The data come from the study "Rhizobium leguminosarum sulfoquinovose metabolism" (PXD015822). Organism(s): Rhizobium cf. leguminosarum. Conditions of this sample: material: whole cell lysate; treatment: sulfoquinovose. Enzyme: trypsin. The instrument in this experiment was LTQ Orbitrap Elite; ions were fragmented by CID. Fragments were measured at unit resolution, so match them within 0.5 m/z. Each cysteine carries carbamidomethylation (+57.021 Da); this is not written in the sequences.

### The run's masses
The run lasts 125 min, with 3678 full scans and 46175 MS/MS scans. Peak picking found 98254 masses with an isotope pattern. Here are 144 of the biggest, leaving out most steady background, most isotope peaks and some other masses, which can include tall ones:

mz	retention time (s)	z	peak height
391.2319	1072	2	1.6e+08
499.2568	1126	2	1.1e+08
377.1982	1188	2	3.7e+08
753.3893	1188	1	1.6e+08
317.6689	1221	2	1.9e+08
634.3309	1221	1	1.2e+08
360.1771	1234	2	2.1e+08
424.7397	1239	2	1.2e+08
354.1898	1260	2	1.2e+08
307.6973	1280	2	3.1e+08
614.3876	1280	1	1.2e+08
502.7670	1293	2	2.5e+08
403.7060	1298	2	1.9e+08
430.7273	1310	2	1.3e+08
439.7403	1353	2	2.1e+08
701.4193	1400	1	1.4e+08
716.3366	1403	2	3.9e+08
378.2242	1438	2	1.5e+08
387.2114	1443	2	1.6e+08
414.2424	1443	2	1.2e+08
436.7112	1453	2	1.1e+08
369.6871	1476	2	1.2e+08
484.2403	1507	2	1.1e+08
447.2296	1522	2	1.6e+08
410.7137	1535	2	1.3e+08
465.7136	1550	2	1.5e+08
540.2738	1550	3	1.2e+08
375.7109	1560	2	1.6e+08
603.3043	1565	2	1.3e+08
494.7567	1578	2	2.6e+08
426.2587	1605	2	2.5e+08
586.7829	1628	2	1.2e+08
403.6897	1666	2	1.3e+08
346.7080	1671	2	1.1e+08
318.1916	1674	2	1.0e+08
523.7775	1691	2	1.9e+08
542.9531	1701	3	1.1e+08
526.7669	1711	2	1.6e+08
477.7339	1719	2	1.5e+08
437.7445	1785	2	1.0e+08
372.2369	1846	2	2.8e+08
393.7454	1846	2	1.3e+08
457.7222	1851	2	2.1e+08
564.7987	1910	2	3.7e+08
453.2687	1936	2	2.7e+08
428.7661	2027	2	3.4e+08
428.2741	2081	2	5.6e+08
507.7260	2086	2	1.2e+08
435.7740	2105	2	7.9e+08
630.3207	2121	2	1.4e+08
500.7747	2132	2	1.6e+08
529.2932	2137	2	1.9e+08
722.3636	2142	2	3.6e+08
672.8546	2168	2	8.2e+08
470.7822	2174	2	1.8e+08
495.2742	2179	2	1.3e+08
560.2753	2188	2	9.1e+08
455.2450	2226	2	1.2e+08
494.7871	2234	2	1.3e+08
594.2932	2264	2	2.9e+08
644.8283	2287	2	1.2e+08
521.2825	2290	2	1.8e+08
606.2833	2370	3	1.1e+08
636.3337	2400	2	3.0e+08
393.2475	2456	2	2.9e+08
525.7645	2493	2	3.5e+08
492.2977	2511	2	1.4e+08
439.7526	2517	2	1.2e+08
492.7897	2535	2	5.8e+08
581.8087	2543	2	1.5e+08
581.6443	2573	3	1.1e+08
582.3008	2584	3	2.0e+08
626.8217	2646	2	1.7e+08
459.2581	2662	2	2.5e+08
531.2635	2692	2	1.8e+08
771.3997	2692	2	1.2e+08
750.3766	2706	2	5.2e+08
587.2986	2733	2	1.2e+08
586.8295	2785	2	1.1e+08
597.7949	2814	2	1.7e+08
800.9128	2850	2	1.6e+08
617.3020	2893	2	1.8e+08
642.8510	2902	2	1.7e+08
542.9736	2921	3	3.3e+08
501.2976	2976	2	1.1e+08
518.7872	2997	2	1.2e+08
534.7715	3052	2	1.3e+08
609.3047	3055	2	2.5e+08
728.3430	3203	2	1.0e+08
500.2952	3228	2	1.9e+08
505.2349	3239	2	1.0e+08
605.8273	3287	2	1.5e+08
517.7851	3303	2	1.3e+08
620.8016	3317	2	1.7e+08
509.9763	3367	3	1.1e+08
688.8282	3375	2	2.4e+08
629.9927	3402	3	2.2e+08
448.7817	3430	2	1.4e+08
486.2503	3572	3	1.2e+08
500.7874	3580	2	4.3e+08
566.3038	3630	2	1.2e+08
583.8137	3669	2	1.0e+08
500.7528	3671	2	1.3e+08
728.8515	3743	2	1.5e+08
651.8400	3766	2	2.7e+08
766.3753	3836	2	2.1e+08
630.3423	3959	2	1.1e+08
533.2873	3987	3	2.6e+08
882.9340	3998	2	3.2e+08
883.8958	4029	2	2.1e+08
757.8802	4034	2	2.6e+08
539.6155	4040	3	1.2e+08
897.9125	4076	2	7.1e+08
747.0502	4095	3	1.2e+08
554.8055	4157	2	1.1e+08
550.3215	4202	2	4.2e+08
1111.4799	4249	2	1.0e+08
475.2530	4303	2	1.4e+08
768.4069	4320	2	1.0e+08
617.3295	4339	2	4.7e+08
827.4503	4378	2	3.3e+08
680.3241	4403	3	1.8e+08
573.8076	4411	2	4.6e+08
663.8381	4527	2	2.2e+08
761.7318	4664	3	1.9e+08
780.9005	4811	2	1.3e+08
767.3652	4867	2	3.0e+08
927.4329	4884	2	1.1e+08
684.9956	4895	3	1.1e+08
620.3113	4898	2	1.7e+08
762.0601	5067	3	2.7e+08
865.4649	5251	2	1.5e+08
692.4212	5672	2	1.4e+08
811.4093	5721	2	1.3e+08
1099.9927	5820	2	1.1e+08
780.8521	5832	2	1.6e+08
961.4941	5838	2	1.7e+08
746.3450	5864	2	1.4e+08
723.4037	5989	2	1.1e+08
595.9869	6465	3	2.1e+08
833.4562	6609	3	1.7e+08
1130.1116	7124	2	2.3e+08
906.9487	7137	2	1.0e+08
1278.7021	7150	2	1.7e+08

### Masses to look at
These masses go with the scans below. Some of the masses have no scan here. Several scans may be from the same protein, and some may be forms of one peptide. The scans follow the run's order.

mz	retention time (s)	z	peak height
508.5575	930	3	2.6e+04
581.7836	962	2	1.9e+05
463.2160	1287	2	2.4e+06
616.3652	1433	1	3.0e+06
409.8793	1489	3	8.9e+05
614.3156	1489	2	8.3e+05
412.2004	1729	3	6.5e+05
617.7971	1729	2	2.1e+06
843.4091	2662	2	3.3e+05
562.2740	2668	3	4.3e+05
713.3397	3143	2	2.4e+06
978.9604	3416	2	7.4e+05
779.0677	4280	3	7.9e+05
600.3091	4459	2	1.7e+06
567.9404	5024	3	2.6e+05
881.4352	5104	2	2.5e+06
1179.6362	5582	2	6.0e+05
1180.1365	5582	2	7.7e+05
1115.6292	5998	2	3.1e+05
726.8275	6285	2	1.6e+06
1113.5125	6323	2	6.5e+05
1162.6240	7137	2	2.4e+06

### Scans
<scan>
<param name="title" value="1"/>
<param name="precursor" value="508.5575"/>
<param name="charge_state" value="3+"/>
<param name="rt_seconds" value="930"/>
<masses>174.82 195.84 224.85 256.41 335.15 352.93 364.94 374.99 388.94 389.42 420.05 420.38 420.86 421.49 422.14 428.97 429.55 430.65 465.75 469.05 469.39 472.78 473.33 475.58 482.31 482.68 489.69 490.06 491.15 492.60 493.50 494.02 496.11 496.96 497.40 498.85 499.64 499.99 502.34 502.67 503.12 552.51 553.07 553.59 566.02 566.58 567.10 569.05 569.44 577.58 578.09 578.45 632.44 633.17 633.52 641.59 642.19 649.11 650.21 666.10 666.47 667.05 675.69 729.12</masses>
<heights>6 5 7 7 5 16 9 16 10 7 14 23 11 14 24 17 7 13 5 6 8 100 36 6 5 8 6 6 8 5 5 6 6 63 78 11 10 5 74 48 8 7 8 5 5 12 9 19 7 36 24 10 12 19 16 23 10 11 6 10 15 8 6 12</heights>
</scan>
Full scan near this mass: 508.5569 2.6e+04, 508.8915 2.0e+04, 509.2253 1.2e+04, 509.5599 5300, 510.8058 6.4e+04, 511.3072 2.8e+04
Matches:
* QLQCHQCGHAER (99%)
Peak annotations: 174.82 [y1], 374.99 [y3], 569.05 [y5], 729.12 [y6], 364.94 [y6++], 428.97 [y7++], 497.40 [y8++], 577.58 [y9++], 641.59 [y10++], 352.93 [b3-NH3], 649.11 [b5-H2O], 502.34 [precursor-H2O+++]

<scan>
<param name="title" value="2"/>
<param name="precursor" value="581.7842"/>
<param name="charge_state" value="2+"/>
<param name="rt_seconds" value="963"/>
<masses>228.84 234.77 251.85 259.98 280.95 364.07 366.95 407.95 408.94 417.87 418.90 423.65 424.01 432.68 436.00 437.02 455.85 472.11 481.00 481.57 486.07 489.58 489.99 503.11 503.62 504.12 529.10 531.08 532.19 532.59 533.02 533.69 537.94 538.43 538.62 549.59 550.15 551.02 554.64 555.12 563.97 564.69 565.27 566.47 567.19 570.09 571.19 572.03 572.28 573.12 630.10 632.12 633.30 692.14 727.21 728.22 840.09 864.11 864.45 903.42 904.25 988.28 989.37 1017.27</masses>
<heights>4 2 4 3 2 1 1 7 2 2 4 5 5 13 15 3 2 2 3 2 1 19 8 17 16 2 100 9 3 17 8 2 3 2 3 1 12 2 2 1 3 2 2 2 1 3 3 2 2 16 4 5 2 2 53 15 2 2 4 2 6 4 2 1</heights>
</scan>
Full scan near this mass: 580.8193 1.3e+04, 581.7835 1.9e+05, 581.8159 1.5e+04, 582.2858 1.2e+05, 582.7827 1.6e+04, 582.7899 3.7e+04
Matches:
* SPNHPVPSGDR (98%)
Peak annotations: 531.08 [y5], 630.10 [y6], 727.21 [y7], 432.68 [y8++], 489.58 [y9++], 436.00 [b4], 533.02 [b5], 632.12 [b6], 988.28 [b10], 529.10 [y10-H2O++], 280.95 [b3-H2O], 407.95 [a4], 437.02 [b4 13C], 532.19 [y5 13C], 633.30 [b6 13C], 728.22 [y7 13C], 989.37 [b10 13C]

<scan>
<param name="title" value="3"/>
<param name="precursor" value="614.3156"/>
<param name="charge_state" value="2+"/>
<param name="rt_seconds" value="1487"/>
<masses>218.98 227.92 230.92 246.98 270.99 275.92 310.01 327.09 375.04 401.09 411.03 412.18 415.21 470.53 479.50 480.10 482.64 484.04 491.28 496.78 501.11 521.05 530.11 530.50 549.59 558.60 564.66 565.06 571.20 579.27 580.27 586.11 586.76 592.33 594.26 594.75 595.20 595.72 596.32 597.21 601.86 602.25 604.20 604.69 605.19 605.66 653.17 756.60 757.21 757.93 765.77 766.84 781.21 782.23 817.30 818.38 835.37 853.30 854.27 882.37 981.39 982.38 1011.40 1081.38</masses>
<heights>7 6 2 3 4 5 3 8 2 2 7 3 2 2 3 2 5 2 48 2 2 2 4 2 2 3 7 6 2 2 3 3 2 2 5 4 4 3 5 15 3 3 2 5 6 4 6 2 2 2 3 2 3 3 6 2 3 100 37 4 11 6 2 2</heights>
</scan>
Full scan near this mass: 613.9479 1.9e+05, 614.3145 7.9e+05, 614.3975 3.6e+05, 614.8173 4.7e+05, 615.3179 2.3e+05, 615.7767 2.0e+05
Matches:
* VFKPETDYTK (99%)
Peak annotations: 411.03 [y3], 853.30 [y7], 981.39 [y8], 491.28 [y8++], 246.98 [b2], 817.30 [b7], 1081.38 [b9], 835.37 [y7-H2O], 218.98 [a2], 412.18 [y3 13C], 818.38 [b7 13C], 854.27 [y7 13C], 982.38 [y8 13C]

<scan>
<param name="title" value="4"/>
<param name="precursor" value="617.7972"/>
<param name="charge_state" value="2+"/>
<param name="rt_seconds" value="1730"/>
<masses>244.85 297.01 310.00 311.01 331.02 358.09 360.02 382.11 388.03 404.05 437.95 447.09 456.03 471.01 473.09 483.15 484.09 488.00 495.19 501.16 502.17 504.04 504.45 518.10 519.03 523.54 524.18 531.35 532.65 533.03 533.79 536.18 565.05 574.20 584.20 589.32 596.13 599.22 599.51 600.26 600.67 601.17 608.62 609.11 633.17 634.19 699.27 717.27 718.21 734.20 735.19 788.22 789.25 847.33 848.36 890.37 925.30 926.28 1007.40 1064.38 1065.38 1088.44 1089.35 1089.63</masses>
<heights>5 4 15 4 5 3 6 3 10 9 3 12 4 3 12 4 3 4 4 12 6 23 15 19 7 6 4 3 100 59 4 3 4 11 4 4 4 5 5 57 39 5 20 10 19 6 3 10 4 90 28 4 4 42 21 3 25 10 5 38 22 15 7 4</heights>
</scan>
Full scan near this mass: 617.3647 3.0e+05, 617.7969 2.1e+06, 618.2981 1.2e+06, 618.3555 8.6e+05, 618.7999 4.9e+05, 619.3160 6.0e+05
Matches:
* GIGCITDAHYK (99%)
Peak annotations: 310.00 [y2], 447.09 [y3], 518.10 [y4], 633.17 [y5], 734.20 [y6], 847.33 [y7], 1007.40 [y8], 504.04 [y8++], 1064.38 [y9], 532.65 [y9++], 589.32 [y10++], 388.03 [b4], 501.16 [b5], 717.27 [b7], 788.22 [b8], 925.30 [b9], 1088.44 [b10], 483.15 [b5-H2O], 584.20 [b6-H2O], 699.27 [b7-H2O], 360.02 [a4], 473.09 [a5], 574.20 [a6], 608.62 [precursor-H2O++], 519.03 [y4 13C], 634.19 [y5 13C], 718.21 [b7 13C], 735.19 [y6 13C], 848.36 [y7 13C], 926.28 [b9 13C], 1065.38 [y9 13C], 1089.35 [b10 13C]

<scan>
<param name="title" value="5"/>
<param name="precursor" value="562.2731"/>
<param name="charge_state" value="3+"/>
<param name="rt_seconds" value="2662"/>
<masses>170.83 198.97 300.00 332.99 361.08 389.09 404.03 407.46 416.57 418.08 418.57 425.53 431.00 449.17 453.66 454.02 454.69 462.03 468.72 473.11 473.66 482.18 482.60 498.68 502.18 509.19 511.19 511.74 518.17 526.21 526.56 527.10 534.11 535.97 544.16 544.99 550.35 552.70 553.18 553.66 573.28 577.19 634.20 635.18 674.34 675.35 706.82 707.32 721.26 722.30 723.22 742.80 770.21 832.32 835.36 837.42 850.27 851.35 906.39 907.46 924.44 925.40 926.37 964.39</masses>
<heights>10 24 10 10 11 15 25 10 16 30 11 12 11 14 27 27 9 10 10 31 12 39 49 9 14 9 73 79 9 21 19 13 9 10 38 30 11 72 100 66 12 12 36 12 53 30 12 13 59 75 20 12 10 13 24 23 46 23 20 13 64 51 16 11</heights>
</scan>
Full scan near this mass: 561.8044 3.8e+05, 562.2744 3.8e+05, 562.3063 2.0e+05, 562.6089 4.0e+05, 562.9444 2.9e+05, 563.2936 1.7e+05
Matches:
* MKEYGIIESGDSLDK (99%)
Peak annotations: 577.19 [y5], 634.20 [y6], 721.26 [y7], 850.27 [y8], 482.18 [y9++], 389.09 [b3], 722.30 [b6], 835.36 [b7], 418.08 [b7++], 964.39 [b8], 526.21 [b9++], 832.32 [y8-H2O], 361.08 [a3 or y7++], 635.18 [y6 13C], 723.22 [b6 13C], 851.35 [y8 13C]

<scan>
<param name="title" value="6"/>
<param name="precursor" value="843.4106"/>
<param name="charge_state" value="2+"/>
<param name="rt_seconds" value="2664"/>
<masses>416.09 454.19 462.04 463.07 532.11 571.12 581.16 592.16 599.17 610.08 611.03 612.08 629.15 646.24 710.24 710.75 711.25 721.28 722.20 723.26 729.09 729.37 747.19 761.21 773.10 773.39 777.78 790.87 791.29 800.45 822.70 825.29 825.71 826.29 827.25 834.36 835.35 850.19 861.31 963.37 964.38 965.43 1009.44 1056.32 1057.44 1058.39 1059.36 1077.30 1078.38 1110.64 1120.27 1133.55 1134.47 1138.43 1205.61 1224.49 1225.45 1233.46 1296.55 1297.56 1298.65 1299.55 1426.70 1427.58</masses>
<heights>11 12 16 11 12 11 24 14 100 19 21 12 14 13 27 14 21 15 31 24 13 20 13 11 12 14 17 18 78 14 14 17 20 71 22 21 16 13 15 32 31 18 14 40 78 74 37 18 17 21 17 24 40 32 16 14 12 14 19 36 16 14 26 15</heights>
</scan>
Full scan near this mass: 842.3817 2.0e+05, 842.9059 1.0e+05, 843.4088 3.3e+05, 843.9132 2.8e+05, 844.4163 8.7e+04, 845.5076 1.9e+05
Matches:
* MKEYGIIESGDSLDK isolated at M+1 (99%)
Peak annotations: 462.04 [y4], 721.28 [y7], 850.19 [y8], 963.37 [y9], 1133.55 [y11], 1296.55 [y12], 722.20 [b6], 592.16 [b5-NH3], 1205.61 [b11-H2O], 581.16 [a5]

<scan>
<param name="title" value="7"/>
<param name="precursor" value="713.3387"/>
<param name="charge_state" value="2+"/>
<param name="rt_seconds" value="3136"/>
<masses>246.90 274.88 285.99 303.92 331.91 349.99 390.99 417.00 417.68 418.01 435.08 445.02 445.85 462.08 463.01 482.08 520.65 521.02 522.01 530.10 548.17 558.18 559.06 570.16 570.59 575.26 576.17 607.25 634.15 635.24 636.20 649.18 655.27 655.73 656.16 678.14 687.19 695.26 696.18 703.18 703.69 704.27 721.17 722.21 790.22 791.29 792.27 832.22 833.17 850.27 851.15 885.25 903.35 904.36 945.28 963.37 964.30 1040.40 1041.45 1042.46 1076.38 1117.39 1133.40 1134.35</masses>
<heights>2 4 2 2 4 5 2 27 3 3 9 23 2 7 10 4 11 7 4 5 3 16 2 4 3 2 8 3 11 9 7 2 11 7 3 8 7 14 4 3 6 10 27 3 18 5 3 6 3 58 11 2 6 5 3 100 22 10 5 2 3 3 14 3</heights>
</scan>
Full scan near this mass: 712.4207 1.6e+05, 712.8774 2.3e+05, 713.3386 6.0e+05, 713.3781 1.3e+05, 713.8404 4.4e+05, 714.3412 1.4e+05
Against scan 5, the neutral mass is about 259.13 Da lighter. The peaks in common include scan 5's y6, y7, y8 and y9++. Moved by the same mass: scan 5's b6 to 463.01 (b4 here), b7 to 576.17 (b5 here).
Matches:
* EYGIIESGDSLDK (99%)
Peak annotations: 462.08 [y4], 634.15 [y6], 721.17 [y7], 850.27 [y8], 963.37 [y9], 482.08 [y9++], 1076.38 [y10], 1133.40 [y11], 349.99 [b3], 463.01 [b4], 576.17 [b5], 792.27 [b7], 964.30 [b9], 703.18 [y7-H2O], 945.28 [y9-H2O], 274.88 [b2-H2O], 331.91 [b3-H2O], 445.02 [b4-H2O], 558.18 [b5-H2O], 687.19 [b6-H2O], 435.08 [a4], 548.17 [a5], 704.27 [precursor-H2O++], 445.85 [b4-H2O 13C], 722.21 [y7 13C], 851.15 [y8 13C], 1134.35 [y11 13C]

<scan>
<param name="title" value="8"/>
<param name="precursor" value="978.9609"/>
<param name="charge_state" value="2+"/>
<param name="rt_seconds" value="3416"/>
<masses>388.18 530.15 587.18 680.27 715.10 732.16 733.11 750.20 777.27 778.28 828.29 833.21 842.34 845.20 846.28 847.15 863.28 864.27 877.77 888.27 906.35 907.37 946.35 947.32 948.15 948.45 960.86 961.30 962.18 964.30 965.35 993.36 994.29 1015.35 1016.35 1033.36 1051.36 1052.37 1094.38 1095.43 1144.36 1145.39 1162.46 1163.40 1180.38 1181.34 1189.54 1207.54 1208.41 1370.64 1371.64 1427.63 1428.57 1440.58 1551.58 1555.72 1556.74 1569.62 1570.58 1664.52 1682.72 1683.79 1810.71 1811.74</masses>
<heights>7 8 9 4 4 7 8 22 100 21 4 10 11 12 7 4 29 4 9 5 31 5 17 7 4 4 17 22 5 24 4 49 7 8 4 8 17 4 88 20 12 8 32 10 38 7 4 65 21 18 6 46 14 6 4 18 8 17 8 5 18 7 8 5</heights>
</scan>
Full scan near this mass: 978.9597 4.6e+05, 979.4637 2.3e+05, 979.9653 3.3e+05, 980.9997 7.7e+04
Matches:
* DSAQQGYLTSEPYEIQK (99%)
Peak annotations: 388.18 [y3], 680.27 [y5], 777.27 [y6], 906.35 [y7], 993.36 [y8], 1094.38 [y9], 1207.54 [y10], 1370.64 [y11], 1427.63 [y12], 1555.72 [y13], 842.34 [y14++], 877.77 [y15++], 530.15 [b5], 587.18 [b6], 750.20 [b7], 863.28 [b8], 964.30 [b9], 1051.36 [b10], 1180.38 [b11], 1440.58 [b13], 1569.62 [b14], 1682.72 [b15], 1810.71 [b16], 888.27 [y7-H2O], 1189.54 [y10-H2O], 732.16 [b7-H2O], 733.11 [b7-NH3], 845.20 [b8-H2O], 946.35 [b9-H2O], 1033.36 [b10-H2O], 1162.46 [b11-H2O], 1551.58 [b14-H2O], 1664.52 [b15-H2O], 778.28 [y6 13C], 864.27 [b8 13C], 907.37 [y7 13C], 965.35 [b9 13C], 994.29 [y8 13C], 1052.37 [b10 13C], 1095.43 [y9 13C], 1181.34 [b11 13C], 1208.41 [y10 13C], 1371.64 [y11 13C], 1428.57 [y12 13C], 1556.74 [y13 13C], 1570.58 [b14 13C], 1811.74 [b16 13C]

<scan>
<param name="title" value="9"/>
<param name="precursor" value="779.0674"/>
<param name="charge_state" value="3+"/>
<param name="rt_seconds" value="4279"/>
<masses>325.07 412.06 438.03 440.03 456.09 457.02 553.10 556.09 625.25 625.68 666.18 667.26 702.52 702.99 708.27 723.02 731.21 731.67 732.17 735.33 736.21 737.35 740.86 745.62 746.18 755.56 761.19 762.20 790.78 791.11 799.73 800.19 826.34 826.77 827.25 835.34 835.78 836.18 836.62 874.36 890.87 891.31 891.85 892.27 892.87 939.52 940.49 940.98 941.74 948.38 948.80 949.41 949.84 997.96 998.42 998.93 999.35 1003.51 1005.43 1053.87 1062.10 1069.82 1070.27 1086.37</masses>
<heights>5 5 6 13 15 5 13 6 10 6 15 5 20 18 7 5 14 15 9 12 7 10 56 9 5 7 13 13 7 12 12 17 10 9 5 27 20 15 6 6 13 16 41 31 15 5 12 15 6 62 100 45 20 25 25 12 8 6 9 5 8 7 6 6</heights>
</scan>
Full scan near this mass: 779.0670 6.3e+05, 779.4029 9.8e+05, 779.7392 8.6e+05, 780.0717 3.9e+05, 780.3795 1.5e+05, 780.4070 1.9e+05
Matches:
* DPQVLIAHPDNGIDKFEDLAK (90%)
Peak annotations: 625.25 [y11++], 731.67 [y13++], 800.19 [y14++], 835.34 [y15++], 891.85 [y16++], 948.80 [y17++], 997.96 [y18++], 1062.10 [y19++], 740.86 [y20+++], 440.03 [b4], 553.10 [b5], 666.18 [b6], 737.35 [b7], 874.36 [b8], 1086.37 [b10], 790.78 [y14-H2O++], 667.26 [b6 13C]

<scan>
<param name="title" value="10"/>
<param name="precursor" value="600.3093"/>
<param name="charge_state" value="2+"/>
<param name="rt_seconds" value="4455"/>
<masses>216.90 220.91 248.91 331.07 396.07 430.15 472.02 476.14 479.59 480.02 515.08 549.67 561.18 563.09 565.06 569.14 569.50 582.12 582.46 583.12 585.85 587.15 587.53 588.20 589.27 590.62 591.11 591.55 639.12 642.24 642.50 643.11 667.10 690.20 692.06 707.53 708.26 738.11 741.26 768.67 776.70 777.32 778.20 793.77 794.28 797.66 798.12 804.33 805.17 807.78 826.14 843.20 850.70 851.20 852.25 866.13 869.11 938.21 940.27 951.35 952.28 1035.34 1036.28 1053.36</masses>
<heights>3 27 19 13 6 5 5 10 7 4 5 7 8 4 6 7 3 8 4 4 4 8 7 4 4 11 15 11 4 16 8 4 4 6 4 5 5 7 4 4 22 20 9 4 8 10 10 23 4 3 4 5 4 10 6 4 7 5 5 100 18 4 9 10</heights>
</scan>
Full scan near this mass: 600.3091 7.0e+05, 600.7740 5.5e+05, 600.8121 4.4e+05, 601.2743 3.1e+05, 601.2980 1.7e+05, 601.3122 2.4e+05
Matches:
* TFFNEMVAIK (99%)
Peak annotations: 331.07 [y3], 430.15 [y4], 561.18 [y5], 690.20 [y6], 804.33 [y7], 951.35 [y8], 476.14 [y8++], 549.67 [y9++], 248.91 [b2], 396.07 [b3], 639.12 [b5], 940.27 [b8], 1053.36 [b9], 851.20 [b7-H2O], 1035.34 [b9-H2O], 1036.28 [b9-NH3], 220.91 [a2], 591.11 [precursor-H2O++], 805.17 [y7 13C], 952.28 [y8 13C]

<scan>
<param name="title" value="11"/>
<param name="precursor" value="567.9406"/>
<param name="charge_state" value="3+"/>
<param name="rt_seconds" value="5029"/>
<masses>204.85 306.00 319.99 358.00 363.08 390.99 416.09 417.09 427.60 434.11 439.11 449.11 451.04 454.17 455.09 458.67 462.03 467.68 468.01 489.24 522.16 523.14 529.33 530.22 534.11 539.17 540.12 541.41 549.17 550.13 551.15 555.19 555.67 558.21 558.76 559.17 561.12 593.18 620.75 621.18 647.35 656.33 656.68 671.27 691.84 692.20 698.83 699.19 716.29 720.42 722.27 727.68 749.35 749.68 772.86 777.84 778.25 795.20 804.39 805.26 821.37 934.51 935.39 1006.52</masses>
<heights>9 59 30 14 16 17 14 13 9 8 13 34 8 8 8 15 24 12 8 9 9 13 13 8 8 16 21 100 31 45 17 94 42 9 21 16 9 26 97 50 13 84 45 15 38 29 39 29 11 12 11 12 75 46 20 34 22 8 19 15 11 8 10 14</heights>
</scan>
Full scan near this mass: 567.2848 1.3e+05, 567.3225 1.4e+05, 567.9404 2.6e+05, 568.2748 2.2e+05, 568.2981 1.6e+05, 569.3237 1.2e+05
Matches:
* FGDAAMPDLHLIDMR (99%)
Peak annotations: 306.00 [y2], 534.11 [y4], 449.11 [y7++], 555.19 [y9++], 620.75 [y10++], 656.33 [y11++], 691.84 [y12++], 749.35 [y13++], 777.84 [y14++], 204.85 [b2], 319.99 [b3], 390.99 [b4], 462.03 [b5], 593.18 [b6], 698.83 [b13++], 363.08 [a4], 434.11 [a5], 647.35 [y5 or y11-H2O++]

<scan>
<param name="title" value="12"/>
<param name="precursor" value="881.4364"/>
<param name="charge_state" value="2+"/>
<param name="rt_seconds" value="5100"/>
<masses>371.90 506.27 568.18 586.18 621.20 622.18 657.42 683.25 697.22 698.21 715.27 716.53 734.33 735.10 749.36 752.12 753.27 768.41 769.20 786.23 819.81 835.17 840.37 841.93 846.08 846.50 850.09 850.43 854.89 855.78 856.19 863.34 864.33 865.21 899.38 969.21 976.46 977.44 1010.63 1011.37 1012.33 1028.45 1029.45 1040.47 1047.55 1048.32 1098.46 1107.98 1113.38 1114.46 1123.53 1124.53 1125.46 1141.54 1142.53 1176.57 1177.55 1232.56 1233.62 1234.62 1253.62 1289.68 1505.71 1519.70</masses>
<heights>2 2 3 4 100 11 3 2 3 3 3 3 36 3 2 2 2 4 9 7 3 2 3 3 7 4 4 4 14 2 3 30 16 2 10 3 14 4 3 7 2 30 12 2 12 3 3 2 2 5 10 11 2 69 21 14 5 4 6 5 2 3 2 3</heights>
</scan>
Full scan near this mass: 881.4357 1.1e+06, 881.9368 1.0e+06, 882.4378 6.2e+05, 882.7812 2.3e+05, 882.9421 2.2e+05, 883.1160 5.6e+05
Matches:
* NAADTLEALEIPYDAR (99%)
Peak annotations: 621.20 [y5], 734.33 [y6], 863.34 [y7], 976.46 [y8], 1047.55 [y9], 1176.57 [y10], 1289.68 [y11], 1505.71 [y13], 586.18 [b6], 715.27 [b7], 786.23 [b8], 899.38 [b9], 1028.45 [b10], 1141.54 [b11], 506.27 [y4-H2O], 568.18 [b6-H2O], 697.22 [b7-H2O], 698.21 [b7-NH3], 768.41 [b8-H2O], 769.20 [b8-NH3], 1011.37 [b10-NH3], 1123.53 [b11-H2O], 1124.53 [b11-NH3], 622.18 [y5 13C], 864.33 [y7 13C], 977.44 [y8 13C], 1012.33 [b10-NH3 13C], 1125.46 [b11-NH3 13C], 1142.53 [b11 13C], 1177.55 [y10 13C]

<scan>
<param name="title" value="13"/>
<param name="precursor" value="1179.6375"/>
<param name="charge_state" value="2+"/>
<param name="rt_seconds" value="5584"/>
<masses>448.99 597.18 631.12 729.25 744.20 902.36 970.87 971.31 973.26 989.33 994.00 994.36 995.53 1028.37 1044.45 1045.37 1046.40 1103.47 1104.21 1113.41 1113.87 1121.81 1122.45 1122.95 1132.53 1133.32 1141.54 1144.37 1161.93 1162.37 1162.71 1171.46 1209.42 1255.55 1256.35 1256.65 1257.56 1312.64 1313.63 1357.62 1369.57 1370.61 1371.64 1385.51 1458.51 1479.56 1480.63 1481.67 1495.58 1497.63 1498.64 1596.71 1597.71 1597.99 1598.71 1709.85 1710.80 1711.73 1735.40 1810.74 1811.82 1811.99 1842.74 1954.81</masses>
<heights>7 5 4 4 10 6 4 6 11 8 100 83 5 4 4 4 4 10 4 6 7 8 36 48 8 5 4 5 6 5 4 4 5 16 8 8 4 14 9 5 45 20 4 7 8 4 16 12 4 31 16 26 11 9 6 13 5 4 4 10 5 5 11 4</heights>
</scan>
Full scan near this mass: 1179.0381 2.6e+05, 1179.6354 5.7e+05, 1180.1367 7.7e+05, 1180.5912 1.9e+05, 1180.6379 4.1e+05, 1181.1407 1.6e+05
Matches:
* YGLDVTIVQGGPNAANSALLISGK (99%)
Peak annotations: 902.36 [y9], 973.26 [y10], 1044.45 [y11], 1255.55 [y13], 1312.64 [y14], 1369.57 [y15], 1497.63 [y16], 1596.71 [y17], 1709.85 [y18], 1810.74 [y19], 448.99 [b4], 989.33 [b9], 1046.40 [b10], 1103.47 [b11], 1385.51 [b14], 1954.81 [b20], 1141.54 [y12-NH3], 1479.56 [y16-H2O], 1480.63 [y16-NH3], 631.12 [b6-H2O], 744.20 [b7-H2O], 971.31 [b9-H2O], 1028.37 [b10-H2O], 1357.62 [a14], 1256.35 [y13 13C], 1313.63 [y14 13C], 1370.61 [y15 13C], 1481.67 [y16-NH3 13C], 1498.64 [y16 13C], 1597.71 [y17 13C], 1811.82 [y19 13C]

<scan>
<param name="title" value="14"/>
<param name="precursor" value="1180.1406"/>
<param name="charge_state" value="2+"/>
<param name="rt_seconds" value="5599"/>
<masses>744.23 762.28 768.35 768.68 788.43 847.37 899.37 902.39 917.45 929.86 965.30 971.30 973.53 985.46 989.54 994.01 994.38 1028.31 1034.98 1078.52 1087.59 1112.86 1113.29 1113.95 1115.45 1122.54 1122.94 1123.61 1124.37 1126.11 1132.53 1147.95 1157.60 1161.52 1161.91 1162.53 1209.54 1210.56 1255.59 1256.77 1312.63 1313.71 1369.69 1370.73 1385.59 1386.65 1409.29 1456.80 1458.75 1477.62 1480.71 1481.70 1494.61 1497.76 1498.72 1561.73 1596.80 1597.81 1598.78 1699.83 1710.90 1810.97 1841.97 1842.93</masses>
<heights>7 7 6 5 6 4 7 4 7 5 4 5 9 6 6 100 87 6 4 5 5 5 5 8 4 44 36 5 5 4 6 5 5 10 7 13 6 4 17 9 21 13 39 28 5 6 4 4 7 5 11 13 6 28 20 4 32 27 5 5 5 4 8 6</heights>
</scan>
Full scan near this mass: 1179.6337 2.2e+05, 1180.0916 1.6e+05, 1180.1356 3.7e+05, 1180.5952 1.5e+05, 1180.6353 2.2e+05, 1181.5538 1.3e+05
Matches:
* YGLDVTIVQGGPNAANSALLISGK isolated at M+1 (90%)
Peak annotations: 788.43 [y8], 902.39 [y9], 973.53 [y10], 1255.59 [y13], 1312.63 [y14], 1369.69 [y15], 1497.76 [y16], 1596.80 [y17], 1810.97 [y19], 762.28 [b7], 989.54 [b9], 1385.59 [b14], 1456.80 [b15], 1841.97 [b19], 1480.71 [y16-NH3], 1710.90 [b18-H2O], 1256.77 [y13 13C], 1313.71 [y14 13C], 1370.73 [y15 13C], 1498.72 [y16 13C], 1597.81 [y17 13C], 1842.93 [b19 13C]

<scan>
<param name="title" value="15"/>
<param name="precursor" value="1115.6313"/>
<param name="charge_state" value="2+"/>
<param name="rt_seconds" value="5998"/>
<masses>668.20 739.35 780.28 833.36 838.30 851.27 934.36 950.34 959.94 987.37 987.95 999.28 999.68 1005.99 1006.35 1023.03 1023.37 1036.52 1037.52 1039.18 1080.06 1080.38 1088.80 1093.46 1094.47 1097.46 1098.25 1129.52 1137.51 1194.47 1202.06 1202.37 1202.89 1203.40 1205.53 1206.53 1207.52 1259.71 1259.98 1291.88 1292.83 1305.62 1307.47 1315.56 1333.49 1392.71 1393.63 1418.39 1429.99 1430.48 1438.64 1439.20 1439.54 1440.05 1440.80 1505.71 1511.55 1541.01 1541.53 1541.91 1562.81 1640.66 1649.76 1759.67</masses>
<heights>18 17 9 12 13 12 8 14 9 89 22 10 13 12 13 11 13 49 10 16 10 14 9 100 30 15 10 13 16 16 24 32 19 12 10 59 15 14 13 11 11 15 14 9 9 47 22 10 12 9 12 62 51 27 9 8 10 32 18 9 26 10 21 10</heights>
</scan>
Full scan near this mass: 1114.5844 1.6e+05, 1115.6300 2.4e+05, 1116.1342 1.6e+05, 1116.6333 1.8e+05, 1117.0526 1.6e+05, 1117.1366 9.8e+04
Matches:
* NAAPQVSGISVLGPAEAPLALVR (99%)
Peak annotations: 739.35 [y7], 1036.52 [y10], 1093.46 [y11], 1206.53 [y12], 1305.62 [y13], 1392.71 [y14], 1505.71 [y15], 1562.81 [y16], 1649.76 [y17], 987.37 [y20++], 1023.03 [y21++], 668.20 [b7], 838.30 [b9], 1137.51 [b12], 1194.47 [b13], 1006.35 [b11-H2O], 1037.52 [y10 13C], 1094.47 [y11 13C], 1207.52 [y12 13C], 1393.63 [y14 13C]

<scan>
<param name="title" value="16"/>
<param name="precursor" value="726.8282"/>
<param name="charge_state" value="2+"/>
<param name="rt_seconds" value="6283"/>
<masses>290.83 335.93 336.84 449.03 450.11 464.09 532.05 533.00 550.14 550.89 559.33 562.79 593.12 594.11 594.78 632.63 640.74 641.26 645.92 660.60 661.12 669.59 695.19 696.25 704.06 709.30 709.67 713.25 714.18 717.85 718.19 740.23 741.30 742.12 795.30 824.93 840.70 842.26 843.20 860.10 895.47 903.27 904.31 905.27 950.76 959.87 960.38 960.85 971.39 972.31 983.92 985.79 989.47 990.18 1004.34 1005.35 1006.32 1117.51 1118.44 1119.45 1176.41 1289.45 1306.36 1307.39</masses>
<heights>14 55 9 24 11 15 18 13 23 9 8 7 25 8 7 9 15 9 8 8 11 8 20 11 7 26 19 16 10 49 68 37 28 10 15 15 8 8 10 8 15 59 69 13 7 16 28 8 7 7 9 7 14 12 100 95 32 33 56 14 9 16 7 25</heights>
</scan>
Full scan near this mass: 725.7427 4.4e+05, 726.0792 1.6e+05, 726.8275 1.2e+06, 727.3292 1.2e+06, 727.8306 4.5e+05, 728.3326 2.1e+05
Matches:
* DGYLTYFEWMK (99%)
Peak annotations: 464.09 [y3], 593.12 [y4], 740.23 [y5], 903.27 [y6], 1004.34 [y7], 1117.51 [y8], 559.33 [y8++], 640.74 [y9++], 335.93 [b3], 449.03 [b4], 550.14 [b5], 713.25 [b6], 989.47 [b8], 1306.36 [b10], 532.05 [b5-H2O], 695.19 [b6-H2O], 842.26 [b7-H2O], 971.39 [b8-H2O], 972.31 [b8-NH3], 718.19 [precursor-H2O++], 594.11 [y4 13C], 696.25 [b6-H2O 13C], 714.18 [b6 13C]

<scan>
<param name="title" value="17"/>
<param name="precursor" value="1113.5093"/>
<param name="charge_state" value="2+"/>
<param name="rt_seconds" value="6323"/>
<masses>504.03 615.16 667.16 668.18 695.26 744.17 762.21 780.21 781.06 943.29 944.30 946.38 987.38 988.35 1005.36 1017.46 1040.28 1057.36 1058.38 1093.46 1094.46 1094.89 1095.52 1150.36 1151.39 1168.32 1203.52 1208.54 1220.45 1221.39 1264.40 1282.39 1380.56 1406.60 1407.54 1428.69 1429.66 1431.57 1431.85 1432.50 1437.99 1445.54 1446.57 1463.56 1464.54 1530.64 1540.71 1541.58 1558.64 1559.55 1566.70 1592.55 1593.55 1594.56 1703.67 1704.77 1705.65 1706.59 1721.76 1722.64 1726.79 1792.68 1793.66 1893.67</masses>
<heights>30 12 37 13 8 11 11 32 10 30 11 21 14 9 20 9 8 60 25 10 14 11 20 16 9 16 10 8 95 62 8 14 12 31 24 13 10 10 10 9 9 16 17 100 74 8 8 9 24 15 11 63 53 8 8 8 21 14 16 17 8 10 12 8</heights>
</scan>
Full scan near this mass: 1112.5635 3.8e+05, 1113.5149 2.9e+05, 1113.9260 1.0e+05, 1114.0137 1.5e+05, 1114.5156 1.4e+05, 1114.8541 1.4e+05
Matches:
* FVDASIEGWYNYLYGDNAK isolated at M+1 (99%)
Peak annotations: 504.03 [y5], 667.16 [y6], 780.21 [y7], 943.29 [y8], 1057.36 [y9], 1220.45 [y10], 1406.60 [y11], 1463.56 [y12], 1592.55 [y13], 1705.65 [y14], 1792.68 [y15], 762.21 [b7], 1005.36 [b9], 1168.32 [b10], 1282.39 [b11], 1445.54 [b12], 1558.64 [b13], 1721.76 [b14], 1893.67 [b16], 615.16 [b6-H2O], 744.17 [b7-H2O], 987.38 [b9-H2O], 1150.36 [b10-H2O], 1264.40 [b11-H2O], 1541.58 [b13-NH3], 1703.67 [b14-H2O], 1530.64 [a13], 668.18 [y6 13C], 781.06 [y7 13C], 944.30 [y8 13C], 988.35 [b9-H2O 13C], 1058.38 [y9 13C], 1151.39 [b10-H2O 13C], 1221.39 [y10 13C], 1407.54 [y11 13C], 1464.54 [y12 13C], 1559.55 [b13 13C], 1593.55 [y13 13C], 1704.77 [b14-H2O 13C], 1706.59 [y14 13C], 1722.64 [b14 13C], 1793.66 [y15 13C]

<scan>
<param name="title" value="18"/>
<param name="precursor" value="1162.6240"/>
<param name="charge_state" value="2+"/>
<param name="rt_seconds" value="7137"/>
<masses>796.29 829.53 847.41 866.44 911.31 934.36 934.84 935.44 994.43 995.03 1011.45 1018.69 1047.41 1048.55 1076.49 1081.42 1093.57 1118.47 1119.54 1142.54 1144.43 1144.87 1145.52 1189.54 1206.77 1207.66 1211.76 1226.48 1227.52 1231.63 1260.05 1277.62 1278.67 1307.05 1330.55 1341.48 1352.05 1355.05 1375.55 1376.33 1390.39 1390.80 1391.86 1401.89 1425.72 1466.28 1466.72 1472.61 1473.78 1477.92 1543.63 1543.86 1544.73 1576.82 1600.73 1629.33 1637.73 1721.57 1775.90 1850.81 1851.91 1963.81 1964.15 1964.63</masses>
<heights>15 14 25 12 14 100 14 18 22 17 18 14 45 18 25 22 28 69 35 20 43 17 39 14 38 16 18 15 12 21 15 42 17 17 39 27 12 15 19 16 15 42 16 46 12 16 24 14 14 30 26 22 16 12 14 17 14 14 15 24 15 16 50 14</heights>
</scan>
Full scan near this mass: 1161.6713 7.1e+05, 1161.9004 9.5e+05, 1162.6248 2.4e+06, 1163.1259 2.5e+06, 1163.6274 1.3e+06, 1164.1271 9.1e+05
Matches:
* AGAVNAALLAAAVLALSDEEIADR (99%)
Peak annotations: 847.41 [y7], 934.36 [y8], 1047.41 [y9], 1118.47 [y10], 1231.63 [y11], 1330.55 [y12], 1401.89 [y13], 1472.61 [y14], 1543.63 [y15], 994.43 [b12], 1093.57 [b13], 1206.77 [b14], 1277.62 [b15], 1390.80 [b16], 1477.92 [b17], 1850.81 [b20], 1964.15 [b21], 1076.49 [b13-NH3], 1048.55 [y9 13C], 1119.54 [y10 13C], 1207.66 [b14 13C], 1278.67 [b15 13C], 1391.86 [b16 13C], 1473.78 [y14 13C], 1851.91 [b20 13C]

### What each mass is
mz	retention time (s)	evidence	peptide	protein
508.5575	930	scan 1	QLQCHQCGHAER	priA
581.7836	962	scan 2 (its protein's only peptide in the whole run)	SPNHPVPSGDR	Glycosyltransferase family 4 protein (A0A7Y2W347) (rests on one peptide)
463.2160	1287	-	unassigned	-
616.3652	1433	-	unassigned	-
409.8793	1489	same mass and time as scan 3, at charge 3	VFKPETDYTK	ABC transporter substrate-binding protein (A0A7Y2R5B9)
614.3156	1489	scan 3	VFKPETDYTK	ABC transporter substrate-binding protein (A0A7Y2R5B9)
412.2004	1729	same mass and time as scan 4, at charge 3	GIGCITDAHYK	ABC transporter substrate-binding protein (A0A7Y2R5B9)
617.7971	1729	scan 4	GIGCITDAHYK	ABC transporter substrate-binding protein (A0A7Y2R5B9)
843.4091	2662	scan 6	MKEYGIIESGDSLDK isolated at M+1	ABC transporter substrate-binding protein (A0A7Y2R5B9)
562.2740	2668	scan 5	MKEYGIIESGDSLDK	ABC transporter substrate-binding protein (A0A7Y2R5B9)
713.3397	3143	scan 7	EYGIIESGDSLDK	ABC transporter substrate-binding protein (A0A7Y2R5B9)
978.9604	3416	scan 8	DSAQQGYLTSEPYEIQK	ABC transporter substrate-binding protein (A0A7Y2R5B9)
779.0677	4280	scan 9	DPQVLIAHPDNGIDKFEDLAK	ABC transporter substrate-binding protein (A0A7Y2R5B9)
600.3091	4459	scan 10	TFFNEMVAIK	ABC transporter substrate-binding protein (A0A7Y2R5B9)
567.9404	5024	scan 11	FGDAAMPDLHLIDMR	priA
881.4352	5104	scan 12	NAADTLEALEIPYDAR	purE
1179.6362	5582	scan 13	YGLDVTIVQGGPNAANSALLISGK	ABC transporter substrate-binding protein (A0A7Y2R5B9)
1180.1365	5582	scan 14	YGLDVTIVQGGPNAANSALLISGK isolated at M+1	ABC transporter substrate-binding protein (A0A7Y2R5B9)
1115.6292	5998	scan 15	NAAPQVSGISVLGPAEAPLALVR	priA
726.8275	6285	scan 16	DGYLTYFEWMK	ABC transporter substrate-binding protein (A0A7Y2R5B9)
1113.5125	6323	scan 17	FVDASIEGWYNYLYGDNAK isolated at M+1	a variant or close relative of ABC transporter substrate-binding protein (A0A7Y2R5B9)
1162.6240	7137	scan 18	AGAVNAALLAAAVLALSDEEIADR	purE

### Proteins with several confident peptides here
- Scans 1, 11 and 15: 3 peptides of Replication restart protein PriA (priA, A0A7Y2R829, Rhizobium laguerreae). These scans cover residues 389-403, 470-481 and 669-691 of its 738 residues.
- Scans 3, 4, 5, 6, 7, 8, 9, 10, 13, 14, 16 and 17: 10 peptides of ABC transporter substrate-binding protein (HLI17_14695, A0A7Y2R5B9, Rhizobium laguerreae) or of its close relatives.
- Scans 12 and 18: 2 peptides of N5-carboxyaminoimidazole ribonucleotide mutase (purE, A0A1Q8HI09, Rhizobium leguminosarum). These scans cover residues 22-37 and 121-144 of its 164 residues.